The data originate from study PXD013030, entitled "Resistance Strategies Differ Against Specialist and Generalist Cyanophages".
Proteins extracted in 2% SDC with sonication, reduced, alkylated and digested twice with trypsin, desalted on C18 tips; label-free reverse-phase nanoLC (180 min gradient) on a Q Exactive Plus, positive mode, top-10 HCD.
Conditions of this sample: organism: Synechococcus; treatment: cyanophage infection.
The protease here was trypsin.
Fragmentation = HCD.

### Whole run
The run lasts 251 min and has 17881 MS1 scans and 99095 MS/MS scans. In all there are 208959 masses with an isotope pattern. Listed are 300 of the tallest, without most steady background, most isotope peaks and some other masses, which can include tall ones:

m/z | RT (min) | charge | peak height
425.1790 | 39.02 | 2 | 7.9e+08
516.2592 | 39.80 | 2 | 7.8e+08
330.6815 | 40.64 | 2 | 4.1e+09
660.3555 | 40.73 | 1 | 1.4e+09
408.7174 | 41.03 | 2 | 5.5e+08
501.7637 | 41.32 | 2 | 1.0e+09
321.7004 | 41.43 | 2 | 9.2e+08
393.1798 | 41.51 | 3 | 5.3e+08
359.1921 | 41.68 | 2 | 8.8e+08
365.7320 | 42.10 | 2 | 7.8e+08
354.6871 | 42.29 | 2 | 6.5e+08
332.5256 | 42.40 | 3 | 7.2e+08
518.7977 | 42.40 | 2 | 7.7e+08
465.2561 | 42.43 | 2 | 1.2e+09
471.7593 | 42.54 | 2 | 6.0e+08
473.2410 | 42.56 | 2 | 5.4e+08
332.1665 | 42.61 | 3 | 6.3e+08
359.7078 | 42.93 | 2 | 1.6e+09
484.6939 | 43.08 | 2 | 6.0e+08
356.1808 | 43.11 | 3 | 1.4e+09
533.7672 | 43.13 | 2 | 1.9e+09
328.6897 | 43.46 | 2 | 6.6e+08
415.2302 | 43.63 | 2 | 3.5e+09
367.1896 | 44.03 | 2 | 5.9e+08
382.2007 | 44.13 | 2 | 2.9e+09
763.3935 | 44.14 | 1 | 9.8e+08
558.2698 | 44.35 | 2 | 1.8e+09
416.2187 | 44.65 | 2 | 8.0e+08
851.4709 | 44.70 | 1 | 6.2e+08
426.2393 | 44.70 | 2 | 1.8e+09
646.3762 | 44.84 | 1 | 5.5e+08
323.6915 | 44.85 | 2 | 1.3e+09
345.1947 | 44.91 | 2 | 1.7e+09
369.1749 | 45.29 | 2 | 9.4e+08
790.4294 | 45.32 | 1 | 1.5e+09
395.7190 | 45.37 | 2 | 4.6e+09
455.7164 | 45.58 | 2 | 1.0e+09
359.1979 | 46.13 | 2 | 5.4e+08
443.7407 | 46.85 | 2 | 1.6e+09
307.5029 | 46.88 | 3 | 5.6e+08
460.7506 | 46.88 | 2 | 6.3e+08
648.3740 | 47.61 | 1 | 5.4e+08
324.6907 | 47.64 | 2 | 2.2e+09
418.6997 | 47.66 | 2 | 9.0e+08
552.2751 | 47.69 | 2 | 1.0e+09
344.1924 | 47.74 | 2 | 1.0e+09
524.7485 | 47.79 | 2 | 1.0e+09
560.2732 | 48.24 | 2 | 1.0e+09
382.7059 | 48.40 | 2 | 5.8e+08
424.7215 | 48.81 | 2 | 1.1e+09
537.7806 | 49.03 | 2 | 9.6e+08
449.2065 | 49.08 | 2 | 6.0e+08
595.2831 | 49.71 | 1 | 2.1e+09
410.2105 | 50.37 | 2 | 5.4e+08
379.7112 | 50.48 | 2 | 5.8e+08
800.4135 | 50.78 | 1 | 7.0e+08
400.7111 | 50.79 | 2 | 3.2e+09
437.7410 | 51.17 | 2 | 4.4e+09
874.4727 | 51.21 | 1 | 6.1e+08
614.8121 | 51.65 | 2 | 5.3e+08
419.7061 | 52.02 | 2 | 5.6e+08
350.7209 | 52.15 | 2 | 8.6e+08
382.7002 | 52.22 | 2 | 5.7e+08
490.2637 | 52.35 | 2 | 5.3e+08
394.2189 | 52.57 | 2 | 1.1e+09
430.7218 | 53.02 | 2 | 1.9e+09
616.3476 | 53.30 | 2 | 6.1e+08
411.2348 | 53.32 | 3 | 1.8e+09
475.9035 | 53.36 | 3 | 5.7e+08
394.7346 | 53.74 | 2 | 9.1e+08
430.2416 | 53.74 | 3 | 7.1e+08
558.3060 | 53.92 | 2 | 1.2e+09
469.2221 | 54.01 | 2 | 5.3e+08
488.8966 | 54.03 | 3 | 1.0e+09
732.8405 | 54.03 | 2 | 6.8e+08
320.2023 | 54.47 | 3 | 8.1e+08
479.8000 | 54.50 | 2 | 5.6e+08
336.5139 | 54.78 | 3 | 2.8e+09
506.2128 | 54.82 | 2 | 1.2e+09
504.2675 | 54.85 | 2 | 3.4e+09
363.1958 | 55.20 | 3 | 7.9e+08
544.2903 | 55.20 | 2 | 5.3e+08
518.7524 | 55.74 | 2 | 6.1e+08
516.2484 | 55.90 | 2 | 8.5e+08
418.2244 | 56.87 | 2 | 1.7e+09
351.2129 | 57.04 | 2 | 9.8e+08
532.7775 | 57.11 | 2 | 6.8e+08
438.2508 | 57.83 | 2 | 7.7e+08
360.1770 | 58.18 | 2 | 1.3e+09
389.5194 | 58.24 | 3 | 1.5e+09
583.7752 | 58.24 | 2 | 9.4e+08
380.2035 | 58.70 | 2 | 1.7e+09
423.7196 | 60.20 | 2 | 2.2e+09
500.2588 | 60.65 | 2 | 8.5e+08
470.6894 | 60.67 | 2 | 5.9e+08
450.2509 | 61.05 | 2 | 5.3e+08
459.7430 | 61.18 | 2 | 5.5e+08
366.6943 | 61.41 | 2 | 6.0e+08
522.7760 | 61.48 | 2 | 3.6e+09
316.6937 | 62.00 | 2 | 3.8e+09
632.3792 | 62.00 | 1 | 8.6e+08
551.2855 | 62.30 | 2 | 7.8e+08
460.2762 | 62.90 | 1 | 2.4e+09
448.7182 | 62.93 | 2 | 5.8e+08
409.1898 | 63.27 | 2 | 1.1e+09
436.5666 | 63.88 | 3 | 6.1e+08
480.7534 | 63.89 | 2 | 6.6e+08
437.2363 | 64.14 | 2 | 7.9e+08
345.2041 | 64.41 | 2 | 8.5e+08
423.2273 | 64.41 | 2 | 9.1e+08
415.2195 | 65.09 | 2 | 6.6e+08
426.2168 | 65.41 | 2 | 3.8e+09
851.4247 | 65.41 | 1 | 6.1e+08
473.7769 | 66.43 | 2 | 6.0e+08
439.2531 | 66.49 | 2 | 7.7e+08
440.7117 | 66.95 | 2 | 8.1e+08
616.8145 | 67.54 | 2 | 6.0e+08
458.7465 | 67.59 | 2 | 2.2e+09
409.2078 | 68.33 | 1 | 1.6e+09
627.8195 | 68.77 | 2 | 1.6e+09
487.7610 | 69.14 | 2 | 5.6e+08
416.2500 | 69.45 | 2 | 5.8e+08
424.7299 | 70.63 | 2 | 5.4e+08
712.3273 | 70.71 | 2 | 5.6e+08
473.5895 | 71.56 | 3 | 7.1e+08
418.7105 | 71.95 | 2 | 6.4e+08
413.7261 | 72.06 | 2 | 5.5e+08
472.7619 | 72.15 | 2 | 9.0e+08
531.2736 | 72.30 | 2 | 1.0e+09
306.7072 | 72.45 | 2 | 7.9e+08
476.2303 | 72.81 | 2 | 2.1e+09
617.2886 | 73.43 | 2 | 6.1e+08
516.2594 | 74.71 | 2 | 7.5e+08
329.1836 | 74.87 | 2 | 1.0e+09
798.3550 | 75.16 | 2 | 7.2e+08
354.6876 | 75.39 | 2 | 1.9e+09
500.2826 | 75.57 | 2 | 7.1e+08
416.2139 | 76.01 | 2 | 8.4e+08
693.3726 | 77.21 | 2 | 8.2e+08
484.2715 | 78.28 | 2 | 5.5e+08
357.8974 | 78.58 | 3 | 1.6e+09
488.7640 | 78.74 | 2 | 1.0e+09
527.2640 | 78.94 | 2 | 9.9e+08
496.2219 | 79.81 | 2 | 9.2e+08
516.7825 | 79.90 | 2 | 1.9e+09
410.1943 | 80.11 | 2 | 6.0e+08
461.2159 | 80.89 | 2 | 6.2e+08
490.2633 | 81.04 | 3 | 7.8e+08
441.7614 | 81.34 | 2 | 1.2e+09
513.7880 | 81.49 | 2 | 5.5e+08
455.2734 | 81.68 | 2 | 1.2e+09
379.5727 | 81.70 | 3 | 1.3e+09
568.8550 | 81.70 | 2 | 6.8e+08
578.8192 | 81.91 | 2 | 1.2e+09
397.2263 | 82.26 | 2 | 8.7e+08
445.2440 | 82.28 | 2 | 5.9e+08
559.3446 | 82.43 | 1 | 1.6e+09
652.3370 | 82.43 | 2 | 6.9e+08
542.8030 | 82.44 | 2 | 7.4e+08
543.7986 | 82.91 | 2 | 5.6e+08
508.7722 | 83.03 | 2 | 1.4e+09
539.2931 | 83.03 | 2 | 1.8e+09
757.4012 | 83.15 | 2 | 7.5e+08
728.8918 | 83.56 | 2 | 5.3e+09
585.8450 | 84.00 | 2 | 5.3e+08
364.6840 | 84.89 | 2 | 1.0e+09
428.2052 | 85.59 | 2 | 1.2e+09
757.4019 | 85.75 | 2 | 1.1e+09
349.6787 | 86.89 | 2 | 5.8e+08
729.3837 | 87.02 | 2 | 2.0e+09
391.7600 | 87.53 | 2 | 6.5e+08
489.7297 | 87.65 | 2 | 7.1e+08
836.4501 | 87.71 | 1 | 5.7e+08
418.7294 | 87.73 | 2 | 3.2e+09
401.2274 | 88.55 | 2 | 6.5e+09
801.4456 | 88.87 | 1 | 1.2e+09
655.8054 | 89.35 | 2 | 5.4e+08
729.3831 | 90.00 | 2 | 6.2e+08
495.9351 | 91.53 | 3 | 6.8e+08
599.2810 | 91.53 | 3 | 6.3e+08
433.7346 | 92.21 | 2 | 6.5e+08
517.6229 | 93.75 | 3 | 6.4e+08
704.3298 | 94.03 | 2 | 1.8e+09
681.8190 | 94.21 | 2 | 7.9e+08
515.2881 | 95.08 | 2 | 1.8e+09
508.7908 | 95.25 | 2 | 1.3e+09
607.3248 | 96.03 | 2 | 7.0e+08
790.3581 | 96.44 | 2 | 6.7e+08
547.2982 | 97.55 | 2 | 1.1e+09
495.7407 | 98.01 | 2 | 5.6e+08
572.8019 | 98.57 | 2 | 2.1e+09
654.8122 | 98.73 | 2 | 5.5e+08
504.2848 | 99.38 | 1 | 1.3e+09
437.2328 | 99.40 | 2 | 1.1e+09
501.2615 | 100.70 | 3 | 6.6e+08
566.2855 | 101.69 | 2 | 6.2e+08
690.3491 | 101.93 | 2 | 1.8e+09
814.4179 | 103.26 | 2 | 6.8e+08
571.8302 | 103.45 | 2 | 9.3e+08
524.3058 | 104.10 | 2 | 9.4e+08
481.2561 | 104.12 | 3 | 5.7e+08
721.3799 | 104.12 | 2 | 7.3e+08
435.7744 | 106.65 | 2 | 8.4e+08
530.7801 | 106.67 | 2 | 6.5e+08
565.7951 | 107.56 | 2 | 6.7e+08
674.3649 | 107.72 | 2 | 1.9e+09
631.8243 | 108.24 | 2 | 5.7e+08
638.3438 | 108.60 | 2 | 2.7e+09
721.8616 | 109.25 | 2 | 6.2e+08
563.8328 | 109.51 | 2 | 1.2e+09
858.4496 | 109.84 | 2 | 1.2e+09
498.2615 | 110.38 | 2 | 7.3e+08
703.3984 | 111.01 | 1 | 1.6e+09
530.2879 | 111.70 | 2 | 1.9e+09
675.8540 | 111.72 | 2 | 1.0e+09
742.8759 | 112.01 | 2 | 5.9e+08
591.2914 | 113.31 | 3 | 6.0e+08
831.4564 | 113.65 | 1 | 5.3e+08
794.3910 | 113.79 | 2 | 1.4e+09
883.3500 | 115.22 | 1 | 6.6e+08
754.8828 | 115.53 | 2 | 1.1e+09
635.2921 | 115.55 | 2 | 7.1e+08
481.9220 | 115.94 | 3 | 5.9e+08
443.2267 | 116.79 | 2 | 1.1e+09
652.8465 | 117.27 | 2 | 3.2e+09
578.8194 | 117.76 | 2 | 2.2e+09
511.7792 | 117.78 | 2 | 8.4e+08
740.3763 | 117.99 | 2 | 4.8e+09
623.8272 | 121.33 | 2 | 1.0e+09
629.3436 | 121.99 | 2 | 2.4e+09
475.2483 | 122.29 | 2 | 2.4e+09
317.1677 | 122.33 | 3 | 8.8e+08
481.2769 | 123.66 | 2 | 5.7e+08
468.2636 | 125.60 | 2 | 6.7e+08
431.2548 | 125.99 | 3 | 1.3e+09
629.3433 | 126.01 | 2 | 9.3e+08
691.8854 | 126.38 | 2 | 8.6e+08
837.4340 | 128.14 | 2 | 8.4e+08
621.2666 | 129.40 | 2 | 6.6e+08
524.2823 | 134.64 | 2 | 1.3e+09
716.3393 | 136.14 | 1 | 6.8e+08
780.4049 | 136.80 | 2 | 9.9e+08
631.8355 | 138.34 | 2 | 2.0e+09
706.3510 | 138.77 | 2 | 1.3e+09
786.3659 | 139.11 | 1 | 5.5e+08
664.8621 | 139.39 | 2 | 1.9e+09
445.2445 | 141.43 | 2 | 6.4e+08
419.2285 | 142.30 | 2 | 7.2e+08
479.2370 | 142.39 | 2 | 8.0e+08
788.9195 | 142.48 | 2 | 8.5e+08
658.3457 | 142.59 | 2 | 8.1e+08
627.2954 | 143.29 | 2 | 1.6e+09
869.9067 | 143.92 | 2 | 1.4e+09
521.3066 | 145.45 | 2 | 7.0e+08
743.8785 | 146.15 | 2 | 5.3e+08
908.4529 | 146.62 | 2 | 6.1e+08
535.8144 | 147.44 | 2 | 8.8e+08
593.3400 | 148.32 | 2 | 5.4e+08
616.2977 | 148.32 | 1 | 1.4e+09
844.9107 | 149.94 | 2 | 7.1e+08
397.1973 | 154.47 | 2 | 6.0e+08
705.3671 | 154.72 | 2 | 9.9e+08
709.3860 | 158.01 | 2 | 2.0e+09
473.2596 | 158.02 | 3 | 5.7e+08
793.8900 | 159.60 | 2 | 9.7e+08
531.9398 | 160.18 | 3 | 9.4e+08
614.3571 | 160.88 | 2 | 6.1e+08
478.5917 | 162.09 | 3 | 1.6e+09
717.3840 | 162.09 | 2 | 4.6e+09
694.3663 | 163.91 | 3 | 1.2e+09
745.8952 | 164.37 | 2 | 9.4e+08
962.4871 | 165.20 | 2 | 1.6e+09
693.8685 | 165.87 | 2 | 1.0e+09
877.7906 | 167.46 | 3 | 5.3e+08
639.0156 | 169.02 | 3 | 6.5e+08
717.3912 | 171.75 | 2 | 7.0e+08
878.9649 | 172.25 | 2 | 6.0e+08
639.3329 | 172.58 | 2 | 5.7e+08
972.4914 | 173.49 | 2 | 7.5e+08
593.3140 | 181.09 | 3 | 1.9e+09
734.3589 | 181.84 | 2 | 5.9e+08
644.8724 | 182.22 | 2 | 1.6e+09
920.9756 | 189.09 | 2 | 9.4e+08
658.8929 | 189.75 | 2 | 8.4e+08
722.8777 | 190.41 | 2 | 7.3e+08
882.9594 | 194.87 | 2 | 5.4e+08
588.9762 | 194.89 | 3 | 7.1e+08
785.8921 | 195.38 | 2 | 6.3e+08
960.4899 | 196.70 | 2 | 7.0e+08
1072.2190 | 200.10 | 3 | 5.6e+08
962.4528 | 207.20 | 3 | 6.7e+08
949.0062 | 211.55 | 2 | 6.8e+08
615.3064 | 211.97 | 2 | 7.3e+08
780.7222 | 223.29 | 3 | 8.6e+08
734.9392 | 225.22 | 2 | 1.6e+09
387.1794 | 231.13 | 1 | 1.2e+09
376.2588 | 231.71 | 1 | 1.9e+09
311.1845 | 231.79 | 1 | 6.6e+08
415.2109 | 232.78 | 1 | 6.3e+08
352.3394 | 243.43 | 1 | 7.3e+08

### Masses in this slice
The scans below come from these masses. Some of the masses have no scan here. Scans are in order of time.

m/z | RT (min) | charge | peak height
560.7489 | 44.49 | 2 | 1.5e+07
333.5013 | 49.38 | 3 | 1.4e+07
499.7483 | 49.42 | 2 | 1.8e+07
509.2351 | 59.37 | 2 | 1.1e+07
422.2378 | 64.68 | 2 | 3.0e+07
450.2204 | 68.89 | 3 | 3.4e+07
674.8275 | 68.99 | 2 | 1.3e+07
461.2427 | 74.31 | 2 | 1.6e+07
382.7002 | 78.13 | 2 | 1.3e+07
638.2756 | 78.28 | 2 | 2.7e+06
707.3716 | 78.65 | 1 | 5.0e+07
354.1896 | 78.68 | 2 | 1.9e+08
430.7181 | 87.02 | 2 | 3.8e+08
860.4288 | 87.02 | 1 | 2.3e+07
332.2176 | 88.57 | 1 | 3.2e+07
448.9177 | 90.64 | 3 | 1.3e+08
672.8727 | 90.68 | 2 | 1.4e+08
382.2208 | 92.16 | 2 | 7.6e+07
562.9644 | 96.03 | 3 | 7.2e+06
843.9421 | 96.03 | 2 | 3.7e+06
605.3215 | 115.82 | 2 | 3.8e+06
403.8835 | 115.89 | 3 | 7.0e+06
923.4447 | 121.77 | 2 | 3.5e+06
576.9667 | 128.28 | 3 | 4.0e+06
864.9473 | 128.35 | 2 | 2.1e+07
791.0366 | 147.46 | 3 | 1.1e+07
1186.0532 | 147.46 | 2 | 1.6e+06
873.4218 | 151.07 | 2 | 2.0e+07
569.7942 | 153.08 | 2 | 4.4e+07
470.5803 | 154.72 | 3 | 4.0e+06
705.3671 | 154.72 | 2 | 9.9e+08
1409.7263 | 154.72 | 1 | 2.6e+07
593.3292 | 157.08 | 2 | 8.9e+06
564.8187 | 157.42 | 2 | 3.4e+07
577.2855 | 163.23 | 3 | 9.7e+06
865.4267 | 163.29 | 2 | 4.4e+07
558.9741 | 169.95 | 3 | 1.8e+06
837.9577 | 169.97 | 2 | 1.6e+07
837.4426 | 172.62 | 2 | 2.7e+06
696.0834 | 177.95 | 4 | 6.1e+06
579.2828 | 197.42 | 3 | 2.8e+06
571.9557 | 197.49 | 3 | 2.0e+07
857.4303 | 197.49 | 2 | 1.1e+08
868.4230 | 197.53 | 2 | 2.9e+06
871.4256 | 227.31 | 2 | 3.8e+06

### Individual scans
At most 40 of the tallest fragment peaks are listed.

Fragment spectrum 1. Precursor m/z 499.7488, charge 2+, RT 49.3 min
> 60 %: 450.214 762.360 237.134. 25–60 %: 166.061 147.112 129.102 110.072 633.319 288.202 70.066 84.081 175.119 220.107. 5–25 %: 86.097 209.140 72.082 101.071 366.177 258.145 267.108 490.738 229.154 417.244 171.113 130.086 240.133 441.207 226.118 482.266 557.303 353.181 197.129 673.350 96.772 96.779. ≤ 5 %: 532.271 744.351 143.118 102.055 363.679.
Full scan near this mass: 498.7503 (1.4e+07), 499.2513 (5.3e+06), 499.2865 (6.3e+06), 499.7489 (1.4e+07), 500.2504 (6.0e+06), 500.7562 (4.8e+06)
What it could be:
1. VHETDELR	99%
Fragment ions: {"175.119": "y1", "288.202": "y2", "417.244": "y3", "532.271": "y4", "633.319": "y5", "762.360": "y6", "450.214": "y7^2", "237.134": "b2", "366.177": "b3", "744.351": "y6-H2O", "441.207": "y7-H2O^2", "209.140": "a2", "490.738": "precursor-H2O^2", "267.108": "int(HE)", "72.082": "imm(V)", "86.097": "imm(L/I)", "102.055": "imm(E)", "110.072": "imm(H)"}

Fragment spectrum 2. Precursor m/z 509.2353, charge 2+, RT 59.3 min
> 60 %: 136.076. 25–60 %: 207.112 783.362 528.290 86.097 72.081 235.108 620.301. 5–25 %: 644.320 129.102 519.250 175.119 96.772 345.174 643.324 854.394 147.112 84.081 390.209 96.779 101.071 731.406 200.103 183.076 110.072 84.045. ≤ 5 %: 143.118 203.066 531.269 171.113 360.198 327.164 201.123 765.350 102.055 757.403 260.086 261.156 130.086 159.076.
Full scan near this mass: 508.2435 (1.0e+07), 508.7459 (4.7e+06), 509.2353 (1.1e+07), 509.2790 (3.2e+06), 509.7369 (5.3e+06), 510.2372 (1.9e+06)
What it could be:
1. YAYTESQR	99%
Fragment ions: {"175.119": "y1", "390.209": "y3", "519.250": "y4", "620.301": "y5", "783.362": "y6", "854.394": "y7", "235.108": "b2", "765.350": "y6-H2O", "207.112": "a2", "84.045": "imm(E-H2O)", "101.071": "imm(Q)", "102.055": "imm(E)", "136.076": "imm(Y)"}

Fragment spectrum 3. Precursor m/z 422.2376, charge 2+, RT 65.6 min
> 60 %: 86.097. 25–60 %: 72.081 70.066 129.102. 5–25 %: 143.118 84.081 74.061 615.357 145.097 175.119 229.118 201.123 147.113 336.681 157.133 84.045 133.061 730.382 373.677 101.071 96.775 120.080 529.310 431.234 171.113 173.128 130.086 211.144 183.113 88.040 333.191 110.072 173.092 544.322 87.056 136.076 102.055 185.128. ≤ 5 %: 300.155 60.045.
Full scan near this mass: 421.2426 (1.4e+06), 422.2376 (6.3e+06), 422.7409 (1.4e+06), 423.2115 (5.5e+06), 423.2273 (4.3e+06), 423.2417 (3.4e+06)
What it could be:
1. LDALQQR	99%
Fragment ions: {"175.119": "y1", "431.234": "y3", "544.322": "y4", "615.357": "y5", "730.382": "y6", "229.118": "b2", "300.155": "b3", "201.123": "a2", "84.045": "imm(Q-NH3)", "86.097": "imm(L/I)", "88.040": "imm(D)", "101.071": "imm(Q)"}

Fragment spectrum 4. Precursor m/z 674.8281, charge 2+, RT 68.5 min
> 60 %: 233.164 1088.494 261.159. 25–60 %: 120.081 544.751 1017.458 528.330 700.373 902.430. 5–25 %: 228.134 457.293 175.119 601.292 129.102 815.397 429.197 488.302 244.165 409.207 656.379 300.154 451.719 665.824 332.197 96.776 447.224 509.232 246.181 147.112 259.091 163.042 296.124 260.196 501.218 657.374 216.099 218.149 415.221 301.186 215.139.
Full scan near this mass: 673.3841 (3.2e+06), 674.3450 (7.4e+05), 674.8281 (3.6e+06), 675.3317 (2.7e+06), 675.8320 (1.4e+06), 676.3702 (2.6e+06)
What it could be:
1. FLADSDGDAPGKR	99%
Fragment ions: {"175.119": "y1", "528.330": "y5", "700.373": "y7", "815.397": "y8", "902.430": "y9", "451.719": "y9^2", "1017.458": "y10", "509.232": "y10^2", "1088.494": "y11", "544.751": "y11^2", "601.292": "y12^2", "261.159": "b2", "332.197": "b3", "447.224": "b4", "233.164": "a2", "665.824": "precursor-H2O^2", "300.154": "int(LAD)", "120.081": "imm(F)"}

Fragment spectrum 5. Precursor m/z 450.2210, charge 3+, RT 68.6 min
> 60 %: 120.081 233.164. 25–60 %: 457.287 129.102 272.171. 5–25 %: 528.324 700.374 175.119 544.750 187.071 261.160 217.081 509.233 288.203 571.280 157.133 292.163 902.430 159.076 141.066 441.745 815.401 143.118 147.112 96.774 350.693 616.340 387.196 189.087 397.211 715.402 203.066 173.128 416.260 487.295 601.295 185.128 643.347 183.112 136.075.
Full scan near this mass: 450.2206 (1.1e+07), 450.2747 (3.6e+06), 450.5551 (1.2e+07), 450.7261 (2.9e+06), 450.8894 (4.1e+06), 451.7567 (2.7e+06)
Same neutral mass as scan 4, in a different charge state and at about the same time. The peaks in common include that scan's y1, y5, y7, y8, y9, y10^2, y11^2 and y12^2.
What it could be:
1. FLADSDGDAPGKR	99%
Fragment ions: {"175.119": "y1", "457.287": "y4", "528.324": "y5", "643.347": "y6", "700.374": "y7", "350.693": "y7^2", "815.401": "y8", "902.430": "y9", "509.233": "y10^2", "544.750": "y11^2", "601.295": "y12^2", "261.160": "b2", "233.164": "a2", "157.133": "int(LA-CO)", "159.076": "int(AD-CO)", "185.128": "int(LA)", "187.071": "int(AD)", "203.066": "int(DS)", "120.081": "imm(F)"}

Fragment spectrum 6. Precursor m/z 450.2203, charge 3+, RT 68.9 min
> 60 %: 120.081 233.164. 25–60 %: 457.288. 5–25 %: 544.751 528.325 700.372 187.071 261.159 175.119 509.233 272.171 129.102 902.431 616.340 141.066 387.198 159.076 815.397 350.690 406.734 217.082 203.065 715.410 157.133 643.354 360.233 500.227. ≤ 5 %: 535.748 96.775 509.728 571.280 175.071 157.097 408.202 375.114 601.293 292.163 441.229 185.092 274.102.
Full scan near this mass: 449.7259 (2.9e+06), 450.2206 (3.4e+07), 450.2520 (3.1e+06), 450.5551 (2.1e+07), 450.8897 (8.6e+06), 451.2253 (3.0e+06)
The same precursor as scan 5 and at about the same time. The peaks in common include that scan's y6, y7, y7^2, y8, y9, y10^2, y11^2 and y12^2.
What it could be:
1. FLADSDGDAPGKR	99%
Fragment ions: {"175.119": "y1", "360.233": "y3", "457.288": "y4", "528.325": "y5", "643.354": "y6", "700.372": "y7", "350.690": "y7^2", "815.397": "y8", "408.202": "y8^2", "902.431": "y9", "509.233": "y10^2", "544.751": "y11^2", "601.293": "y12^2", "261.159": "b2", "500.227": "y10-H2O^2", "535.748": "y11-H2O^2", "233.164": "a2", "159.076": "int(AD-CO)", "175.071": "int(DS-CO)", "187.071": "int(AD)", "203.065": "int(DS)", "274.102": "int(ADS)", "375.114": "int(DSDG)", "120.081": "imm(F)"}

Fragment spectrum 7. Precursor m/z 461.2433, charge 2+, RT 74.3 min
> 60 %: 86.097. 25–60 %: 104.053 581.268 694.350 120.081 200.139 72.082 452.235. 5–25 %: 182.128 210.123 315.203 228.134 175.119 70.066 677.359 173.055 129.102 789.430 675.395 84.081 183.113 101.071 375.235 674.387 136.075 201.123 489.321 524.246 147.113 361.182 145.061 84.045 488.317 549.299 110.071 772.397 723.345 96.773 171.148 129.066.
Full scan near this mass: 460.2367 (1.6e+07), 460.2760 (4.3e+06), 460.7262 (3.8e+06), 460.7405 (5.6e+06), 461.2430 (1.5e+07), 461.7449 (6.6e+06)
What it could be:
1. QVIGYGER	99%
Fragment ions: {"175.119": "y1", "361.182": "y3", "524.246": "y4", "581.268": "y5", "694.350": "y6", "228.134": "b2", "210.123": "b2-H2O", "101.071": "a1", "200.139": "a2", "452.235": "precursor-H2O^2", "72.082": "imm(V)", "84.045": "imm(E-H2O)", "86.097": "imm(L/I)", "136.075": "imm(Y)"}

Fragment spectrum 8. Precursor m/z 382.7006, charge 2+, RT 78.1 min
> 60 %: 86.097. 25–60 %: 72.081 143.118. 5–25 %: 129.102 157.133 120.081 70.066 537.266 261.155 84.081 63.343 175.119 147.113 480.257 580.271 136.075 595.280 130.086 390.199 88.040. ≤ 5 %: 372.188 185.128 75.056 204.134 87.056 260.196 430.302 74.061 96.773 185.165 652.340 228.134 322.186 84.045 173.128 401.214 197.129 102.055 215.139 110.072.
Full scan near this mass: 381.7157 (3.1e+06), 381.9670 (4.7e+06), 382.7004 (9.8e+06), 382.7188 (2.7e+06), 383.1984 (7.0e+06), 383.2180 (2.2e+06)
What it could be:
1. GGLFE(+57.02)GK	60%
Fragment ions: {"147.113": "y1", "204.134": "y2", "390.199": "y3", "537.266": "y4", "228.134": "b3", "129.102": "y1-H2O", "130.086": "y1-NH3", "372.188": "y3-H2O", "87.056": "a2", "84.081": "imm(K-NH3)", "86.097": "imm(L/I)", "120.081": "imm(F)"}

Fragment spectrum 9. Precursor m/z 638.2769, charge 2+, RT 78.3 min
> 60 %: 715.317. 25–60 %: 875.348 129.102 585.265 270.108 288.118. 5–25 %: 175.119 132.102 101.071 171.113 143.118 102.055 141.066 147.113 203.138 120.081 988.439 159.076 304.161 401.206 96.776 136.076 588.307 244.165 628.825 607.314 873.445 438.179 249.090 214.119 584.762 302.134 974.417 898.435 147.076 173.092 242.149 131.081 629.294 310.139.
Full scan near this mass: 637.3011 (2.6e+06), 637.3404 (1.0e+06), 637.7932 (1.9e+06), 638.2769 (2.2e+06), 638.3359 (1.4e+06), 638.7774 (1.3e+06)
What it could be:
1. GTELC(+57.02)PC(+57.02)RPGE	99%
Fragment ions: {"302.134": "y3", "715.317": "y6", "875.348": "y7", "438.179": "y7^2", "988.439": "y8", "159.076": "b2", "288.118": "b3", "401.206": "b4", "974.417": "b8", "141.066": "b2-H2O", "270.108": "b3-H2O", "131.081": "a2", "102.055": "imm(E)"}

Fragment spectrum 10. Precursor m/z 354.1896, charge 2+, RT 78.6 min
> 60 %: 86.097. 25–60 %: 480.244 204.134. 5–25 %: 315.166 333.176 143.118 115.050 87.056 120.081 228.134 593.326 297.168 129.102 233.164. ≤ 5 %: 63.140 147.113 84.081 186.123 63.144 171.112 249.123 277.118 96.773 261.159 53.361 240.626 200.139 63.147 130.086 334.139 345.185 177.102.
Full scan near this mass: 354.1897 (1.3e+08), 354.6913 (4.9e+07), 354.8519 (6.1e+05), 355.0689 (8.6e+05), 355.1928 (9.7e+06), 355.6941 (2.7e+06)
What it could be:
1. GGLFEGK	99%
Fragment ions: {"147.113": "y1", "204.134": "y2", "333.176": "y3", "480.244": "y4", "240.626": "y4^2", "593.326": "y5", "297.168": "y5^2", "115.050": "b2", "228.134": "b3", "129.102": "y1-H2O", "130.086": "y1-NH3", "186.123": "y2-H2O", "315.166": "y3-H2O", "87.056": "a2", "200.139": "a3", "345.185": "precursor-H2O^2", "143.118": "int(GL-CO)", "171.112": "int(GL)", "233.164": "int(LF-CO)", "249.123": "int(FE-CO)", "261.159": "int(LF)", "277.118": "int(FE)", "334.139": "int(FEG)", "84.081": "imm(K-NH3)", "86.097": "imm(L/I)", "120.081": "imm(F)"}

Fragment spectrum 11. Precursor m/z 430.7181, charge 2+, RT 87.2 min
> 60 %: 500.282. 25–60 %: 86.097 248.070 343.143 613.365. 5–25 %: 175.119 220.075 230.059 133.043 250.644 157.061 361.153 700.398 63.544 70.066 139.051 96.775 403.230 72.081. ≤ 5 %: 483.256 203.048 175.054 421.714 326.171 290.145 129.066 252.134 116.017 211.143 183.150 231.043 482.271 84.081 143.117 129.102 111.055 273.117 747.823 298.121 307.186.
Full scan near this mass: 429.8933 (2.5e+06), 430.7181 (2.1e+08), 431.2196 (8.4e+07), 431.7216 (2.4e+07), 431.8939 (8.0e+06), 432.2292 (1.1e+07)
What it could be:
1. C(+57.02)SLPLDR	99%
Fragment ions: {"175.119": "y1", "290.145": "y2", "403.230": "y3", "500.282": "y4", "250.644": "y4^2", "613.365": "y5", "307.186": "y5^2", "700.398": "y6", "248.070": "b2", "361.153": "b3", "273.117": "y2-NH3", "482.271": "y4-H2O", "483.256": "y4-NH3", "230.059": "b2-H2O", "343.143": "b3-H2O", "133.043": "a1", "220.075": "a2", "421.714": "precursor-H2O^2", "183.150": "int(LP-CO)", "211.143": "int(LP)", "326.171": "int(PLD)", "70.066": "imm(P)", "86.097": "imm(L/I)"}

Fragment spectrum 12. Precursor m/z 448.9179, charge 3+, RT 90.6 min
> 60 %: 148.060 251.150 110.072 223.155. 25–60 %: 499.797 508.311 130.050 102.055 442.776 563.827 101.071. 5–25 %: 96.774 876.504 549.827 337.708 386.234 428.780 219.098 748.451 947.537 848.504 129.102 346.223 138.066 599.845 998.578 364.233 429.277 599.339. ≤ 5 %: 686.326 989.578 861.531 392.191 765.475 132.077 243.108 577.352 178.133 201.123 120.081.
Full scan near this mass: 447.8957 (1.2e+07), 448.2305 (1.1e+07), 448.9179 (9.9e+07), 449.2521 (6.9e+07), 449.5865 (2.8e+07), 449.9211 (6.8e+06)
What it could be:
1. HLLGRPPINQAE	99%
Fragment ions: {"148.060": "y1", "219.098": "y2", "251.150": "b2", "364.233": "b3", "577.352": "b5", "337.708": "b6^2", "386.234": "b7^2", "442.776": "b8^2", "998.578": "b9", "499.797": "b9^2", "563.827": "b10^2", "599.339": "b11^2", "130.050": "y1-H2O", "346.223": "b3-H2O", "223.155": "a2", "243.108": "int(NQ)", "101.071": "imm(Q)", "102.055": "imm(E)", "110.072": "imm(H)", "599.845": "b11^2 13C"}

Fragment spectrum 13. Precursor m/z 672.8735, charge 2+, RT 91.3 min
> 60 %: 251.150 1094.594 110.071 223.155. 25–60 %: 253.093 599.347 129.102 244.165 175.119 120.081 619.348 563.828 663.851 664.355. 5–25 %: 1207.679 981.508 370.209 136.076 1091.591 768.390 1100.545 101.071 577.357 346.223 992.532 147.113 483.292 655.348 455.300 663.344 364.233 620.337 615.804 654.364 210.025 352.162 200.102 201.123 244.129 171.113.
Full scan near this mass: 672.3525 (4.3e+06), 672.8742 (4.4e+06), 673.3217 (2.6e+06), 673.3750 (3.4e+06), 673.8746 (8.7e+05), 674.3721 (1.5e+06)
The same neutral mass as scan 12, at another charge. Shared peaks include scan 12's b2, b3, b5, b10^2 and b11^2.
What it could be:
1. HLLGRPPINQAE	99%
Fragment ions: {"768.390": "y7", "981.508": "y9", "1094.594": "y10", "1207.679": "y11", "251.150": "b2", "364.233": "b3", "577.357": "b5", "563.828": "b10^2", "599.347": "b11^2", "346.223": "b3-H2O", "223.155": "a2", "664.355": "precursor-NH3^2", "171.113": "int(LG)", "200.102": "int(QA)", "101.071": "imm(Q)", "110.071": "imm(H)"}

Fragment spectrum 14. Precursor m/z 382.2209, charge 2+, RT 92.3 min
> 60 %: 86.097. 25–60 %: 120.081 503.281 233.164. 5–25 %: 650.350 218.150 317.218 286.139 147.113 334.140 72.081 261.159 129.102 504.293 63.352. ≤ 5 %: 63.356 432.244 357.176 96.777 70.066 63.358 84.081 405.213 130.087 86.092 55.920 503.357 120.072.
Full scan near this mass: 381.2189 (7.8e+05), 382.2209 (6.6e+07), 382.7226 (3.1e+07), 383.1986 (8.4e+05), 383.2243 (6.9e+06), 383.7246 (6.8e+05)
What it could be:
1. LFADVAK	99%
Fragment ions: {"147.113": "y1", "218.150": "y2", "317.218": "y3", "432.244": "y4", "503.281": "y5", "650.350": "y6", "261.159": "b2", "129.102": "y1-H2O", "130.087": "y1-NH3", "233.164": "a2", "286.139": "int(ADV)", "334.140": "int(FAD)", "357.176": "int(ADVA)", "72.081": "imm(V)", "84.081": "imm(K-NH3)", "86.097": "imm(L/I)", "120.081": "imm(F)"}

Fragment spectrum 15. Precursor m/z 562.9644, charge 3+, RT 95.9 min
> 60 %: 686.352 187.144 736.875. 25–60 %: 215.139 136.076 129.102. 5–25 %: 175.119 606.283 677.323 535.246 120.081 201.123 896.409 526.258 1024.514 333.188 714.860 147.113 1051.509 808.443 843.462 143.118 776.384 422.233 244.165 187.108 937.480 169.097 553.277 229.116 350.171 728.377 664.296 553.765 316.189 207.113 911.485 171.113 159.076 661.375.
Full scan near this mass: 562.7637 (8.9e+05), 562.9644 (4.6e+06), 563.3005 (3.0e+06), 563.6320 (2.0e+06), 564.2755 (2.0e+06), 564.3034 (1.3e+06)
What it could be:
1. TLTPNRVEVAASDSAR	99%
Fragment ions: {"175.119": "y1", "333.188": "y3", "535.246": "y5", "606.283": "y6", "677.323": "y7", "776.384": "y8", "686.352": "y13^2", "736.875": "y14^2", "215.139": "b2", "316.189": "b3", "911.485": "b8", "187.144": "a2", "143.118": "int(VA-CO)", "159.076": "int(AS)", "171.113": "int(VA)", "201.123": "int(VE-CO)", "229.116": "int(VE)"}

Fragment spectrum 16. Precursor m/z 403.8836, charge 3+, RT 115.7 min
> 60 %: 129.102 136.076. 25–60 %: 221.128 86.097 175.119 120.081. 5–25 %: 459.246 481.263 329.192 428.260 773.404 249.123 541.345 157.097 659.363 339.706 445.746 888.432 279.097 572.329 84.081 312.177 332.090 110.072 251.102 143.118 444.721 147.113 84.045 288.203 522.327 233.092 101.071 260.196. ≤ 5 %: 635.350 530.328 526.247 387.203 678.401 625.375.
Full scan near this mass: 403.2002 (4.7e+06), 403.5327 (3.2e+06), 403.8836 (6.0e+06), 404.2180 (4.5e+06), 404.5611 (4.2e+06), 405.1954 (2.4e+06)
What it could be:
1. TFAPDHLVPGR	99%
Fragment ions: {"175.119": "y1", "329.192": "y3", "428.260": "y4", "541.345": "y5", "678.401": "y6", "339.706": "y6^2", "445.746": "y8^2", "481.263": "y9^2", "249.123": "b2", "221.128": "a2", "86.097": "imm(L/I)", "110.072": "imm(H)", "120.081": "imm(F)"}
Looks chimeric with: GVYDNSIFHR, charge 3, m/z 403.20; its peaks: b2 157.097, y2 312.177, y3 459.246, y4 572.329, y5 659.363, y6 773.404, y7 888.432

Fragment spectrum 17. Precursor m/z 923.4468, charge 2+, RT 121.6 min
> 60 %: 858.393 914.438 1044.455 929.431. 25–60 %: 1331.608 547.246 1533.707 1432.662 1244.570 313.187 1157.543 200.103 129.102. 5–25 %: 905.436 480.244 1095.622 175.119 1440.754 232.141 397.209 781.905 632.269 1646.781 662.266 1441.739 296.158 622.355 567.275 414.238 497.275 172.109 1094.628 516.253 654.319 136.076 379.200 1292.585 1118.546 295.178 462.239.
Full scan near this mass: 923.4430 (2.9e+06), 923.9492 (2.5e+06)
What it could be:
1. QALTTSSLDAPVN(+0.98)GEEGR	99%
Fragment ions: {"175.119": "y1", "232.141": "y2", "547.246": "y5", "662.266": "y6", "858.393": "y8", "929.431": "y9", "1044.455": "y10", "1157.543": "y11", "1244.570": "y12", "1331.608": "y13", "1432.662": "y14", "1533.707": "y15", "1646.781": "y16", "200.103": "b2", "313.187": "b3", "414.238": "b4", "295.178": "b3-H2O", "296.158": "b3-NH3", "397.209": "b4-NH3", "497.275": "b5-H2O", "172.109": "a2", "914.438": "precursor-H2O^2"}

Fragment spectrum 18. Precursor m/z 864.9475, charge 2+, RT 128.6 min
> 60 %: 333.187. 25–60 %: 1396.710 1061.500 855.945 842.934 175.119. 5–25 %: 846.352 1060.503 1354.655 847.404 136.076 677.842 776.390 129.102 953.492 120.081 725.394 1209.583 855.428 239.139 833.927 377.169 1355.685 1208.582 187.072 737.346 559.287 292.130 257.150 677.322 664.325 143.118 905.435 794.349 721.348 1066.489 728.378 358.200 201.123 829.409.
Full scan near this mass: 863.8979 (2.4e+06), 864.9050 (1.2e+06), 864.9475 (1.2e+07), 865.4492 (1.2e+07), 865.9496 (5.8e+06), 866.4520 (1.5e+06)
Compared with scan 15, this peptide measures about 42.01 Da heavier. The peaks in common include that scan's y1, y3, y7 and y8. Shifted by that mass: that scan's b2 to 257.150, b3 to 358.200, b8 to 953.492.
What it could be:
1. (+42.01)-TLTPNRVEVAASDSAR	99%
Fragment ions: {"175.119": "y1", "333.187": "y3", "677.322": "y7", "776.390": "y8", "905.435": "y9", "257.150": "b2", "358.200": "b3", "725.394": "b6", "953.492": "b8", "1396.710": "b13", "1354.655": "y13-NH3", "677.842": "y13-NH3^2", "239.139": "b2-H2O", "855.945": "precursor-H2O^2"}

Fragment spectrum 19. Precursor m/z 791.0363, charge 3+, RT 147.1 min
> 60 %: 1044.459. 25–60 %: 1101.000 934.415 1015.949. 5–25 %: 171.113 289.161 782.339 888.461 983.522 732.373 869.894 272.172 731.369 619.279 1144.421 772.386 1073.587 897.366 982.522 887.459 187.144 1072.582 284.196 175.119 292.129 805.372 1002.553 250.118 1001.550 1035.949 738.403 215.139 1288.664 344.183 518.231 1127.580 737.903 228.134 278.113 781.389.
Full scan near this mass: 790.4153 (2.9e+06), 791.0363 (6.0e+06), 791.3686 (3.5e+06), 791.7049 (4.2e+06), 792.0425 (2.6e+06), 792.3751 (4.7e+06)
What it could be:
1. GILGYEERPLVSC(+57.02)DYTNDNR	99%
Fragment ions: {"175.119": "y1", "289.161": "y2", "518.231": "y4", "619.279": "y5", "782.339": "y6", "897.366": "y7", "805.372": "y13^2", "869.894": "y14^2", "934.415": "y15^2", "1015.949": "y16^2", "1044.459": "y17^2", "1101.000": "y18^2", "171.113": "b2", "284.196": "b3", "1035.949": "y17-NH3^2"}

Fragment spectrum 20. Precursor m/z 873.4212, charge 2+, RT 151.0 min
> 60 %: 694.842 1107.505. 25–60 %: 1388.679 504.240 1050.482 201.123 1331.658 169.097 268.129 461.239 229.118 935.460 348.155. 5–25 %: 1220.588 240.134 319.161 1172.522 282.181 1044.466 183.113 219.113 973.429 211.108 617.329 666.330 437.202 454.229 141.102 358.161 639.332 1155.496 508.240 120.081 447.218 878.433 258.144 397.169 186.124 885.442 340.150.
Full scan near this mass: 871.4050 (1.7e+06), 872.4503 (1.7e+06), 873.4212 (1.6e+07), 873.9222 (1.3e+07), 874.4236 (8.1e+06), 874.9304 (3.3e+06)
What it could be:
1. FAELIQAADNVM(+31.99)TYK	35%
Fragment ions: {"973.429": "y8", "1044.466": "y9", "1172.522": "y10", "219.113": "b2", "348.155": "b3", "461.239": "b4", "1155.496": "y10-NH3", "120.081": "imm(F)"}

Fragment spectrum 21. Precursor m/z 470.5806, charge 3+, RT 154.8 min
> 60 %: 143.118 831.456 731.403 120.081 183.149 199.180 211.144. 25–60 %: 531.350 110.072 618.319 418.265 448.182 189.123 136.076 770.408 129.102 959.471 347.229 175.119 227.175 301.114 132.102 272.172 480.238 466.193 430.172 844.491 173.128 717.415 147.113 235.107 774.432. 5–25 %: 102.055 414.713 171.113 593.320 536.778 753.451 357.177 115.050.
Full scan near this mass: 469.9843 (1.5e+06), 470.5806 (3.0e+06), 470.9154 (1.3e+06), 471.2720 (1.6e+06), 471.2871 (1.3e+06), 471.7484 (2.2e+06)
What it could be:
1. SSGSFIGGGELASLK	99%
Fragment ions: {"147.113": "y1", "347.229": "y3", "418.265": "y4", "531.350": "y5", "717.415": "y7", "774.432": "y8", "831.456": "y9", "466.193": "b5", "129.102": "y1-H2O", "301.114": "b4-H2O", "448.182": "b5-H2O", "357.177": "int(GGEL)", "102.055": "imm(E)", "120.081": "imm(F)"}

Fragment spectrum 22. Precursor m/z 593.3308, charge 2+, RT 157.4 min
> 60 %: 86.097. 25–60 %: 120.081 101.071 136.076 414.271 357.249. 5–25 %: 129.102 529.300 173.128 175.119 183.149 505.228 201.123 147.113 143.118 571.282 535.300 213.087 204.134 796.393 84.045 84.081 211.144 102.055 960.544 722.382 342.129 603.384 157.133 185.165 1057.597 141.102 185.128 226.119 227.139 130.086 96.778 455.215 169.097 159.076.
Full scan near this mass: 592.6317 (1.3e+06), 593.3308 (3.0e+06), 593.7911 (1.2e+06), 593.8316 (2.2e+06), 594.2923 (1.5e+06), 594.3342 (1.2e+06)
What it could be:
1. (+57.02)-APDELFVPIK	85%
Fragment ions: {"147.113": "y1", "357.249": "y3", "603.384": "y5", "960.544": "y8", "1057.597": "y9", "529.300": "y9^2", "226.119": "b2", "129.102": "y1-H2O", "130.086": "y1-NH3", "101.071": "a1", "183.149": "int(PI-CO)", "211.144": "int(PI)", "213.087": "int(PD)", "342.129": "int(PDE)", "455.215": "int(PDEL)", "505.228": "int(DELF)", "84.045": "imm(E-H2O)", "84.081": "imm(K-NH3)", "86.097": "imm(L/I)", "102.055": "imm(E)", "120.081": "imm(F)"}

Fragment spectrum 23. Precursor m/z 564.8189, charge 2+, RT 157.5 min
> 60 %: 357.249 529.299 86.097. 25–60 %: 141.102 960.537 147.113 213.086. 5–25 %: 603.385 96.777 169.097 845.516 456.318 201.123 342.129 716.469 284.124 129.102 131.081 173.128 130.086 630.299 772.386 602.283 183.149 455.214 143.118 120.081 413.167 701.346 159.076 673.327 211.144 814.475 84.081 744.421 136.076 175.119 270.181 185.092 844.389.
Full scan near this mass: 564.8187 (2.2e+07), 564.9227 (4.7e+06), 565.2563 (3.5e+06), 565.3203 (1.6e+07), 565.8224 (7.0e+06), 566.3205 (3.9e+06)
Against scan 22, the neutral mass is about 57.02 Da lighter. Recurring here: scan 22's y1, y3, y5, y8 and y9^2. Moved by the same mass: scan 22's b2 to 169.097.
What it could be:
1. APDELFVPIK	99%
Fragment ions: {"147.113": "y1", "357.249": "y3", "456.318": "y4", "603.385": "y5", "716.469": "y6", "845.516": "y7", "960.537": "y8", "529.299": "y9^2", "169.097": "b2", "284.124": "b3", "413.167": "b4", "772.386": "b7", "129.102": "y1-H2O", "130.086": "y1-NH3", "141.102": "a2", "183.149": "int(PI-CO)", "185.092": "int(PD-CO)", "211.144": "int(PI)", "213.086": "int(PD)", "342.129": "int(PDE)", "455.214": "int(PDEL)", "602.283": "int(PDELF)", "701.346": "int(PDELFV)", "84.081": "imm(K-NH3)", "86.097": "imm(L/I)", "120.081": "imm(F)"}

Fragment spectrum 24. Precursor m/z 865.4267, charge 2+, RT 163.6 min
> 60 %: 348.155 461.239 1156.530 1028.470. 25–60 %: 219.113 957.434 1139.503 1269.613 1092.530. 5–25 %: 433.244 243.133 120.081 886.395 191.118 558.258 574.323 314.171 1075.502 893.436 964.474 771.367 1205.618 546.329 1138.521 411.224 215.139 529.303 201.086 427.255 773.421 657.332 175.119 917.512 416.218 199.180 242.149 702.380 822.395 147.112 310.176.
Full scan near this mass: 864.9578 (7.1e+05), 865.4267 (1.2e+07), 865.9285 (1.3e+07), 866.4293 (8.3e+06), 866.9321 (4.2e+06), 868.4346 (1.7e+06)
What it could be:
1. FAELIQAADNVM(+15.99)TYK	99%
Fragment ions: {"147.112": "y1", "310.176": "y2", "411.224": "y3", "558.258": "y4", "657.332": "y5", "771.367": "y6", "886.395": "y7", "957.434": "y8", "1028.470": "y9", "1156.530": "y10", "1269.613": "y11", "219.113": "b2", "348.155": "b3", "461.239": "b4", "574.323": "b5", "702.380": "b6", "773.421": "b7", "822.395": "y7-CH4SO", "893.436": "y8-CH4SO", "964.474": "y9-CH4SO", "1092.530": "y10-CH4SO", "1138.521": "y10-H2O", "1139.503": "y10-NH3", "1205.618": "y11-CH4SO", "191.118": "a2", "433.244": "a4", "546.329": "a5", "201.086": "int(AE)", "215.139": "int(EL-CO)", "242.149": "int(IQ)", "243.133": "int(EL)", "314.171": "int(AEL)", "427.255": "int(AELI)", "120.081": "imm(F)"}

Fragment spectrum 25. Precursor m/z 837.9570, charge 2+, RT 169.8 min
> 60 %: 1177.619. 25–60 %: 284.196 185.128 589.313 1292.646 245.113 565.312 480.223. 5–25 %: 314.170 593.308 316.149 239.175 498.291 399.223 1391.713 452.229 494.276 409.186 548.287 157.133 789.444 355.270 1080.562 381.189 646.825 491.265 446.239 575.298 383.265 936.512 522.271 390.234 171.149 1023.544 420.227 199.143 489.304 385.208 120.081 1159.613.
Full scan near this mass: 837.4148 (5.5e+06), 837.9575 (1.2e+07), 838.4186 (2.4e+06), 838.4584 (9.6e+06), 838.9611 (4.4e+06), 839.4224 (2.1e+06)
What it could be:
1. LAVVDPGSFSNVVATAK	99%
Fragment ions: {"390.234": "y4", "489.304": "y5", "789.444": "y8", "936.512": "y9", "1023.544": "y10", "1080.562": "y11", "1177.619": "y12", "589.313": "y12^2", "1292.646": "y13", "646.825": "y13^2", "1391.713": "y14", "185.128": "b2", "284.196": "b3", "383.265": "b4", "498.291": "b5", "1159.613": "y12-H2O", "157.133": "a2", "355.270": "a4", "171.149": "int(VV-CO)", "199.143": "int(VV)", "314.170": "int(VVD)", "385.208": "int(AVVD)", "120.081": "imm(F)"}

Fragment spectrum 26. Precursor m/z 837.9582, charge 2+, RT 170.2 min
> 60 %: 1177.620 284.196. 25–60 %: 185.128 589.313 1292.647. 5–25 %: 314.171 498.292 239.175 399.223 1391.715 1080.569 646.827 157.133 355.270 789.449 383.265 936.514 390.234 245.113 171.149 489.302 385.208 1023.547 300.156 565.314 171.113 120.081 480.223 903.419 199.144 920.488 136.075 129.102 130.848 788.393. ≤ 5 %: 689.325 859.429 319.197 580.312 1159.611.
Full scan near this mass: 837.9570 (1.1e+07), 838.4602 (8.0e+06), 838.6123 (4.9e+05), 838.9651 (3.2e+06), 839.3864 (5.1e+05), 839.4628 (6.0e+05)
Same precursor as scan 25 and at about the same time. The peaks in common include scan 25's y9, y10, y11, y12, y12^2, y13, y13^2 and y14.
What it could be:
1. LAVVDPGSFSNVVATAK	99%
Fragment ions: {"319.197": "y3", "390.234": "y4", "489.302": "y5", "789.449": "y8", "936.514": "y9", "1023.547": "y10", "1080.569": "y11", "1177.620": "y12", "589.313": "y12^2", "1292.647": "y13", "646.827": "y13^2", "1391.715": "y14", "185.128": "b2", "284.196": "b3", "383.265": "b4", "498.292": "b5", "129.102": "y1-H2O", "1159.611": "y12-H2O", "580.312": "y12-H2O^2", "157.133": "a2", "355.270": "a4", "171.113": "int(AV)", "171.149": "int(VV-CO)", "199.144": "int(VV)", "314.171": "int(VVD)", "385.208": "int(AVVD)", "120.081": "imm(F)"}

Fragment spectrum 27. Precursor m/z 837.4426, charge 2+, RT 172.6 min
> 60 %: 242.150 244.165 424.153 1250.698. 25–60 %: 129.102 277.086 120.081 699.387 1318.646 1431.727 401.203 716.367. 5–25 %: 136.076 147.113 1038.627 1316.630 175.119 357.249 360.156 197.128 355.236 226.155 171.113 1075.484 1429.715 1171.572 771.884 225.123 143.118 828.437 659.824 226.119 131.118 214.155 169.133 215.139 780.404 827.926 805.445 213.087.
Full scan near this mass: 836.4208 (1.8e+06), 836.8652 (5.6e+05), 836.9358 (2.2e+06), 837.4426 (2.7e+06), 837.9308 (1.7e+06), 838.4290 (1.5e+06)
What it could be:
1. IQIFDNHSFVDLPK selected as M+1	99%
Fragment ions: {"147.113": "y1", "244.165": "y2", "357.249": "y3", "805.445": "y7", "1171.572": "y10", "1318.646": "y11", "659.824": "y11^2", "1431.727": "y12", "716.367": "y12^2", "242.150": "b2", "355.236": "b3", "1316.630": "b11", "1429.715": "b12", "129.102": "y1-H2O", "226.155": "y2-H2O", "771.884": "y13-NH3^2", "225.123": "b2-NH3", "214.155": "a2", "827.926": "precursor-H2O^2", "120.081": "imm(F)"}

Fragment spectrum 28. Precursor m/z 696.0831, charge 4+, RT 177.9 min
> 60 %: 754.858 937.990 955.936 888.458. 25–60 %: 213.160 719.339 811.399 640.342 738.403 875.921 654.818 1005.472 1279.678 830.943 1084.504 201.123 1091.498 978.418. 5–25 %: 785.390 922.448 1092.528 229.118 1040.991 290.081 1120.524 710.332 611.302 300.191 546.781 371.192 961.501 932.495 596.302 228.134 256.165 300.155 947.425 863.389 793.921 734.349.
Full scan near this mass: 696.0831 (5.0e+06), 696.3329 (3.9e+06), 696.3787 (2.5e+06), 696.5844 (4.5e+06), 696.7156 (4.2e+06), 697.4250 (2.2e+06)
What it could be:
1. AALDATASAVC(+57.02)ELAESEGLHSHAESVR	99%
Fragment ions: {"785.390": "y7", "922.448": "y8", "546.781": "y10^2", "611.302": "y11^2", "654.818": "y12^2", "719.339": "y13^2", "754.858": "y14^2", "811.399": "y15^2", "875.921": "y16^2", "955.936": "y17^2", "1005.472": "y18^2", "1040.991": "y19^2", "1084.504": "y20^2", "256.165": "b3", "371.192": "b4", "710.332": "y13-H2O^2", "947.425": "y17-NH3^2", "596.302": "b7-H2O", "229.118": "int(LD)", "290.081": "int(C(+57.02)E)", "300.155": "int(ALD)"}
Looks chimeric with: SLVLDEADEMLR, charge 2, m/z 695.85; its peaks: b2 201.123, b3 300.191, y6 734.349, y7 863.389, y8 978.418, y9 1091.498

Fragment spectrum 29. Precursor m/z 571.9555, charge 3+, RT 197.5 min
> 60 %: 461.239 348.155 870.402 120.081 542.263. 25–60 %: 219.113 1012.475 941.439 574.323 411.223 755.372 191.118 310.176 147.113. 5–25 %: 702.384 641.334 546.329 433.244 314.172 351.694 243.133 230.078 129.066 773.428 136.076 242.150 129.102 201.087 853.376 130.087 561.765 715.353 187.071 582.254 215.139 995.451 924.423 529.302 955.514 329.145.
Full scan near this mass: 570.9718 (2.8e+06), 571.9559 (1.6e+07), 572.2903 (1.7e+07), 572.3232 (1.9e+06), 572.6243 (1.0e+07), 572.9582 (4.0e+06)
Against scan 24, this peptide measures about 15.99 Da lighter. The peaks in common include that scan's b2, b3, b4, b5, b6, y1, y2 and y3. Moved by the same mass: scan 24's y4 to 542.263, y5 to 641.334, y6 to 755.372, y7 to 870.402, y8 to 941.439.
What it could be:
1. FAELIQAADNVMTYK	99%
Fragment ions: {"147.113": "y1", "310.176": "y2", "411.223": "y3", "542.263": "y4", "641.334": "y5", "755.372": "y6", "870.402": "y7", "941.439": "y8", "1012.475": "y9", "219.113": "b2", "348.155": "b3", "461.239": "b4", "574.323": "b5", "702.384": "b6", "129.102": "y1-H2O", "130.087": "y1-NH3", "853.376": "y7-NH3", "995.451": "y9-NH3", "561.765": "y10-H2O^2", "191.118": "a2", "433.244": "a4", "546.329": "a5", "187.071": "int(AD)", "201.087": "int(AE)", "215.139": "int(EL-CO)", "230.078": "int(DN)", "242.150": "int(IQ)", "243.133": "int(EL)", "314.172": "int(AEL)", "329.145": "int(DNV)", "120.081": "imm(F)", "136.076": "imm(Y)"}

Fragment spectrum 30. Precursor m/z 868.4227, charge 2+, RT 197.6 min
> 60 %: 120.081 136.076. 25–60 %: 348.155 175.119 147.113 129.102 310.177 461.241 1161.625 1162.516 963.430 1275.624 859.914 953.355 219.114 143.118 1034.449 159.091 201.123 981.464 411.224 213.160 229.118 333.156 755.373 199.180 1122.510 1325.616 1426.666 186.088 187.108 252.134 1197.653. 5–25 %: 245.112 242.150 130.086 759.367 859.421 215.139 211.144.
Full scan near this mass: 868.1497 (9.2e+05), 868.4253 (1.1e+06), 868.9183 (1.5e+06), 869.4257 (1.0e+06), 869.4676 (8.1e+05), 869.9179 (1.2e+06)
Relative to scan 29, this peptide measures about 21.99 Da heavier. Recurring here: that scan's b2, b3, b4, y1, y2, y3 and y6. Moved by the same mass: scan 29's y8 to 963.430, y9 to 1034.449.
What it could be:
1. FAELIQAADNVMTYK plus a sodium ion in place of a proton (+21.982 Da), site not determined	90%
Fragment ions: {"147.113": "y1", "310.177": "y2", "411.224": "y3", "755.373": "y6", "963.430": "y8", "1034.449": "y9", "1162.516": "y10", "759.367": "y13^2", "219.114": "b2", "348.155": "b3", "461.241": "b4", "981.464": "b9", "1325.616": "b12", "1426.666": "b13", "129.102": "y1-H2O", "130.086": "y1-NH3", "859.421": "precursor-H2O^2", "859.914": "precursor-NH3^2", "242.150": "int(IQ)", "120.081": "imm(F)", "136.076": "imm(Y)"}

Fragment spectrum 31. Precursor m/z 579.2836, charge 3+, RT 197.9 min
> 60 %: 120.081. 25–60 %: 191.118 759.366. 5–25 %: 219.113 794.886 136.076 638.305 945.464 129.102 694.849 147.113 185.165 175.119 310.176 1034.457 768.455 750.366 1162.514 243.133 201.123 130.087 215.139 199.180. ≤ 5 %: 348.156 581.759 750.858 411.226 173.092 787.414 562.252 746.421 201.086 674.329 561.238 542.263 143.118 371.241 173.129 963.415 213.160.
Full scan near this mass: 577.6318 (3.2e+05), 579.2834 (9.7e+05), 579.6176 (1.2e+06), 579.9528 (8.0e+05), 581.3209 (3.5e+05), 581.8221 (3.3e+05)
Same neutral mass as scan 30, at another charge and at about the same time. Recurring here: scan 30's b3, y1, y2, y3, y8, y9, y10 and y13^2.
What it could be:
1. FAELIQAADNVMTYK, carrying a sodium ion in place of a proton (+21.982 Da) at an undetermined site	90%
Fragment ions: {"147.113": "y1", "310.176": "y2", "411.226": "y3", "542.263": "y4", "963.415": "y8", "1034.457": "y9", "1162.514": "y10", "581.759": "y10^2", "638.305": "y11^2", "694.849": "y12^2", "759.366": "y13^2", "794.886": "y14^2", "219.113": "b2", "348.156": "b3", "129.102": "y1-H2O", "130.087": "y1-NH3", "750.366": "y13-H2O^2", "750.858": "y13-NH3^2", "191.118": "a2", "173.092": "int(AE-CO)", "201.086": "int(AE)", "215.139": "int(EL-CO)", "243.133": "int(EL)", "120.081": "imm(F)", "136.076": "imm(Y)"}

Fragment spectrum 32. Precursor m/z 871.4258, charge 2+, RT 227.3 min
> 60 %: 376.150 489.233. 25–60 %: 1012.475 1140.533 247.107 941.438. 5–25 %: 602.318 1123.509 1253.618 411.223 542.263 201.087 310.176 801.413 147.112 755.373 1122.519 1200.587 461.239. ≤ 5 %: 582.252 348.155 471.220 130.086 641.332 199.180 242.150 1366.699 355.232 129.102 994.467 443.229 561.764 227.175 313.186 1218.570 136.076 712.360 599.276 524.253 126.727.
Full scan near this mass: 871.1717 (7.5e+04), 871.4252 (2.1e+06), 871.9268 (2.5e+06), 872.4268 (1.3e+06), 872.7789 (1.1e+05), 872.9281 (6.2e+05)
Against scan 29, the neutral mass is about 27.99 Da heavier. Recurring here: that scan's y1, y2, y3, y4, y5, y6, y8 and y9. Shifted by that mass: scan 29's b2 to 247.107, b3 to 376.150, b4 to 489.233, b5 to 602.318.
What it could be:
1. (+27.99)-FAELIQAADNVMTYK	85%
Fragment ions: {"147.112": "y1", "310.176": "y2", "411.223": "y3", "542.263": "y4", "641.332": "y5", "755.373": "y6", "941.438": "y8", "471.220": "y8^2", "1012.475": "y9", "1140.533": "y10", "1253.618": "y11", "1366.699": "y12", "247.107": "b2", "376.150": "b3", "489.233": "b4", "602.318": "b5", "801.413": "b7", "1200.587": "b11", "129.102": "y1-H2O", "130.086": "y1-NH3", "524.253": "y4-H2O", "994.467": "y9-H2O", "1122.519": "y10-H2O", "1123.509": "y10-NH3", "561.764": "y10-H2O^2", "712.360": "b6-H2O", "348.155": "a3", "461.239": "a4", "199.180": "int(LI-CO)", "201.087": "int(AE)", "227.175": "int(LI)", "242.150": "int(IQ)", "313.186": "int(IQA)", "355.232": "int(LIQ)", "136.076": "imm(Y)"}

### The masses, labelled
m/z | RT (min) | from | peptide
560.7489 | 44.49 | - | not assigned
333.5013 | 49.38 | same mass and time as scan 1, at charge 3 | VHETDELR
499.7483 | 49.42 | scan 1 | VHETDELR
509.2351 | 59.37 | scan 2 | YAYTESQR
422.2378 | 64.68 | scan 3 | LDALQQR
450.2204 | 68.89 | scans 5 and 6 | FLADSDGDAPGKR
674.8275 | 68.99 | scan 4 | FLADSDGDAPGKR
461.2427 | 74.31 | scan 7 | QVIGYGER
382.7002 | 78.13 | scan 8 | GGLFE(+57.02)GK (uncertain)
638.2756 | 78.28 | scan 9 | GTELC(+57.02)PC(+57.02)RPGE
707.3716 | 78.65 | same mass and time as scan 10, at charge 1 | GGLFEGK
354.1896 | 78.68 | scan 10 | GGLFEGK
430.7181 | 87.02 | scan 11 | C(+57.02)SLPLDR
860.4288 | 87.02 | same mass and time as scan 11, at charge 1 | C(+57.02)SLPLDR
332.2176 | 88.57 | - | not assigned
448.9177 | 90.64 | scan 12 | HLLGRPPINQAE
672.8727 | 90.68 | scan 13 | HLLGRPPINQAE
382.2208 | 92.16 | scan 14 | LFADVAK
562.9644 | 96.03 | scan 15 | TLTPNRVEVAASDSAR
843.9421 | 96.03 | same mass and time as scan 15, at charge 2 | TLTPNRVEVAASDSAR
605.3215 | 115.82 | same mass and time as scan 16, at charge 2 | TFAPDHLVPGR
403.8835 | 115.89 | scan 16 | TFAPDHLVPGR
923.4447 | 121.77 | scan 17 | QALTTSSLDAPVN(+0.98)GEEGR
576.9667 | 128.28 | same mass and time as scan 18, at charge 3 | (+42.01)-TLTPNRVEVAASDSAR
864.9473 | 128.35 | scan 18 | (+42.01)-TLTPNRVEVAASDSAR
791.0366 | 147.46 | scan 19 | GILGYEERPLVSC(+57.02)DYTNDNR
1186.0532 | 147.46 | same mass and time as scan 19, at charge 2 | GILGYEERPLVSC(+57.02)DYTNDNR
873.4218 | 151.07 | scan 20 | FAELIQAADNVM(+31.99)TYK (only a guess)
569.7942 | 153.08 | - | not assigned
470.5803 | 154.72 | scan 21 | SSGSFIGGGELASLK
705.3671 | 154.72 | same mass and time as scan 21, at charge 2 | SSGSFIGGGELASLK
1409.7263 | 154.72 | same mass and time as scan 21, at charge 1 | SSGSFIGGGELASLK
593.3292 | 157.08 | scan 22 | (+57.02)-APDELFVPIK
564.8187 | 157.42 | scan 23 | APDELFVPIK
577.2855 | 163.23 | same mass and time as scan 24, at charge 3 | FAELIQAADNVM(+15.99)TYK
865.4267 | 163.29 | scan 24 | FAELIQAADNVM(+15.99)TYK
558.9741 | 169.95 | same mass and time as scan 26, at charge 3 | LAVVDPGSFSNVVATAK
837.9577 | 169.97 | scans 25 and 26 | LAVVDPGSFSNVVATAK
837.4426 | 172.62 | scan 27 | IQIFDNHSFVDLPK selected as M+1
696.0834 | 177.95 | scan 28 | AALDATASAVC(+57.02)ELAESEGLHSHAESVR
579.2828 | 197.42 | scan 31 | FAELIQAADNVMTYK + a sodium ion in place of a proton (+21.982 Da) (site open)
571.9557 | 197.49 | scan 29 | FAELIQAADNVMTYK
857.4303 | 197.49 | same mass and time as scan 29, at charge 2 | FAELIQAADNVMTYK
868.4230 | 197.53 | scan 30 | FAELIQAADNVMTYK, carrying a sodium ion in place of a proton (+21.982 Da) at an undetermined site
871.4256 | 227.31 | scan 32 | (+27.99)-FAELIQAADNVMTYK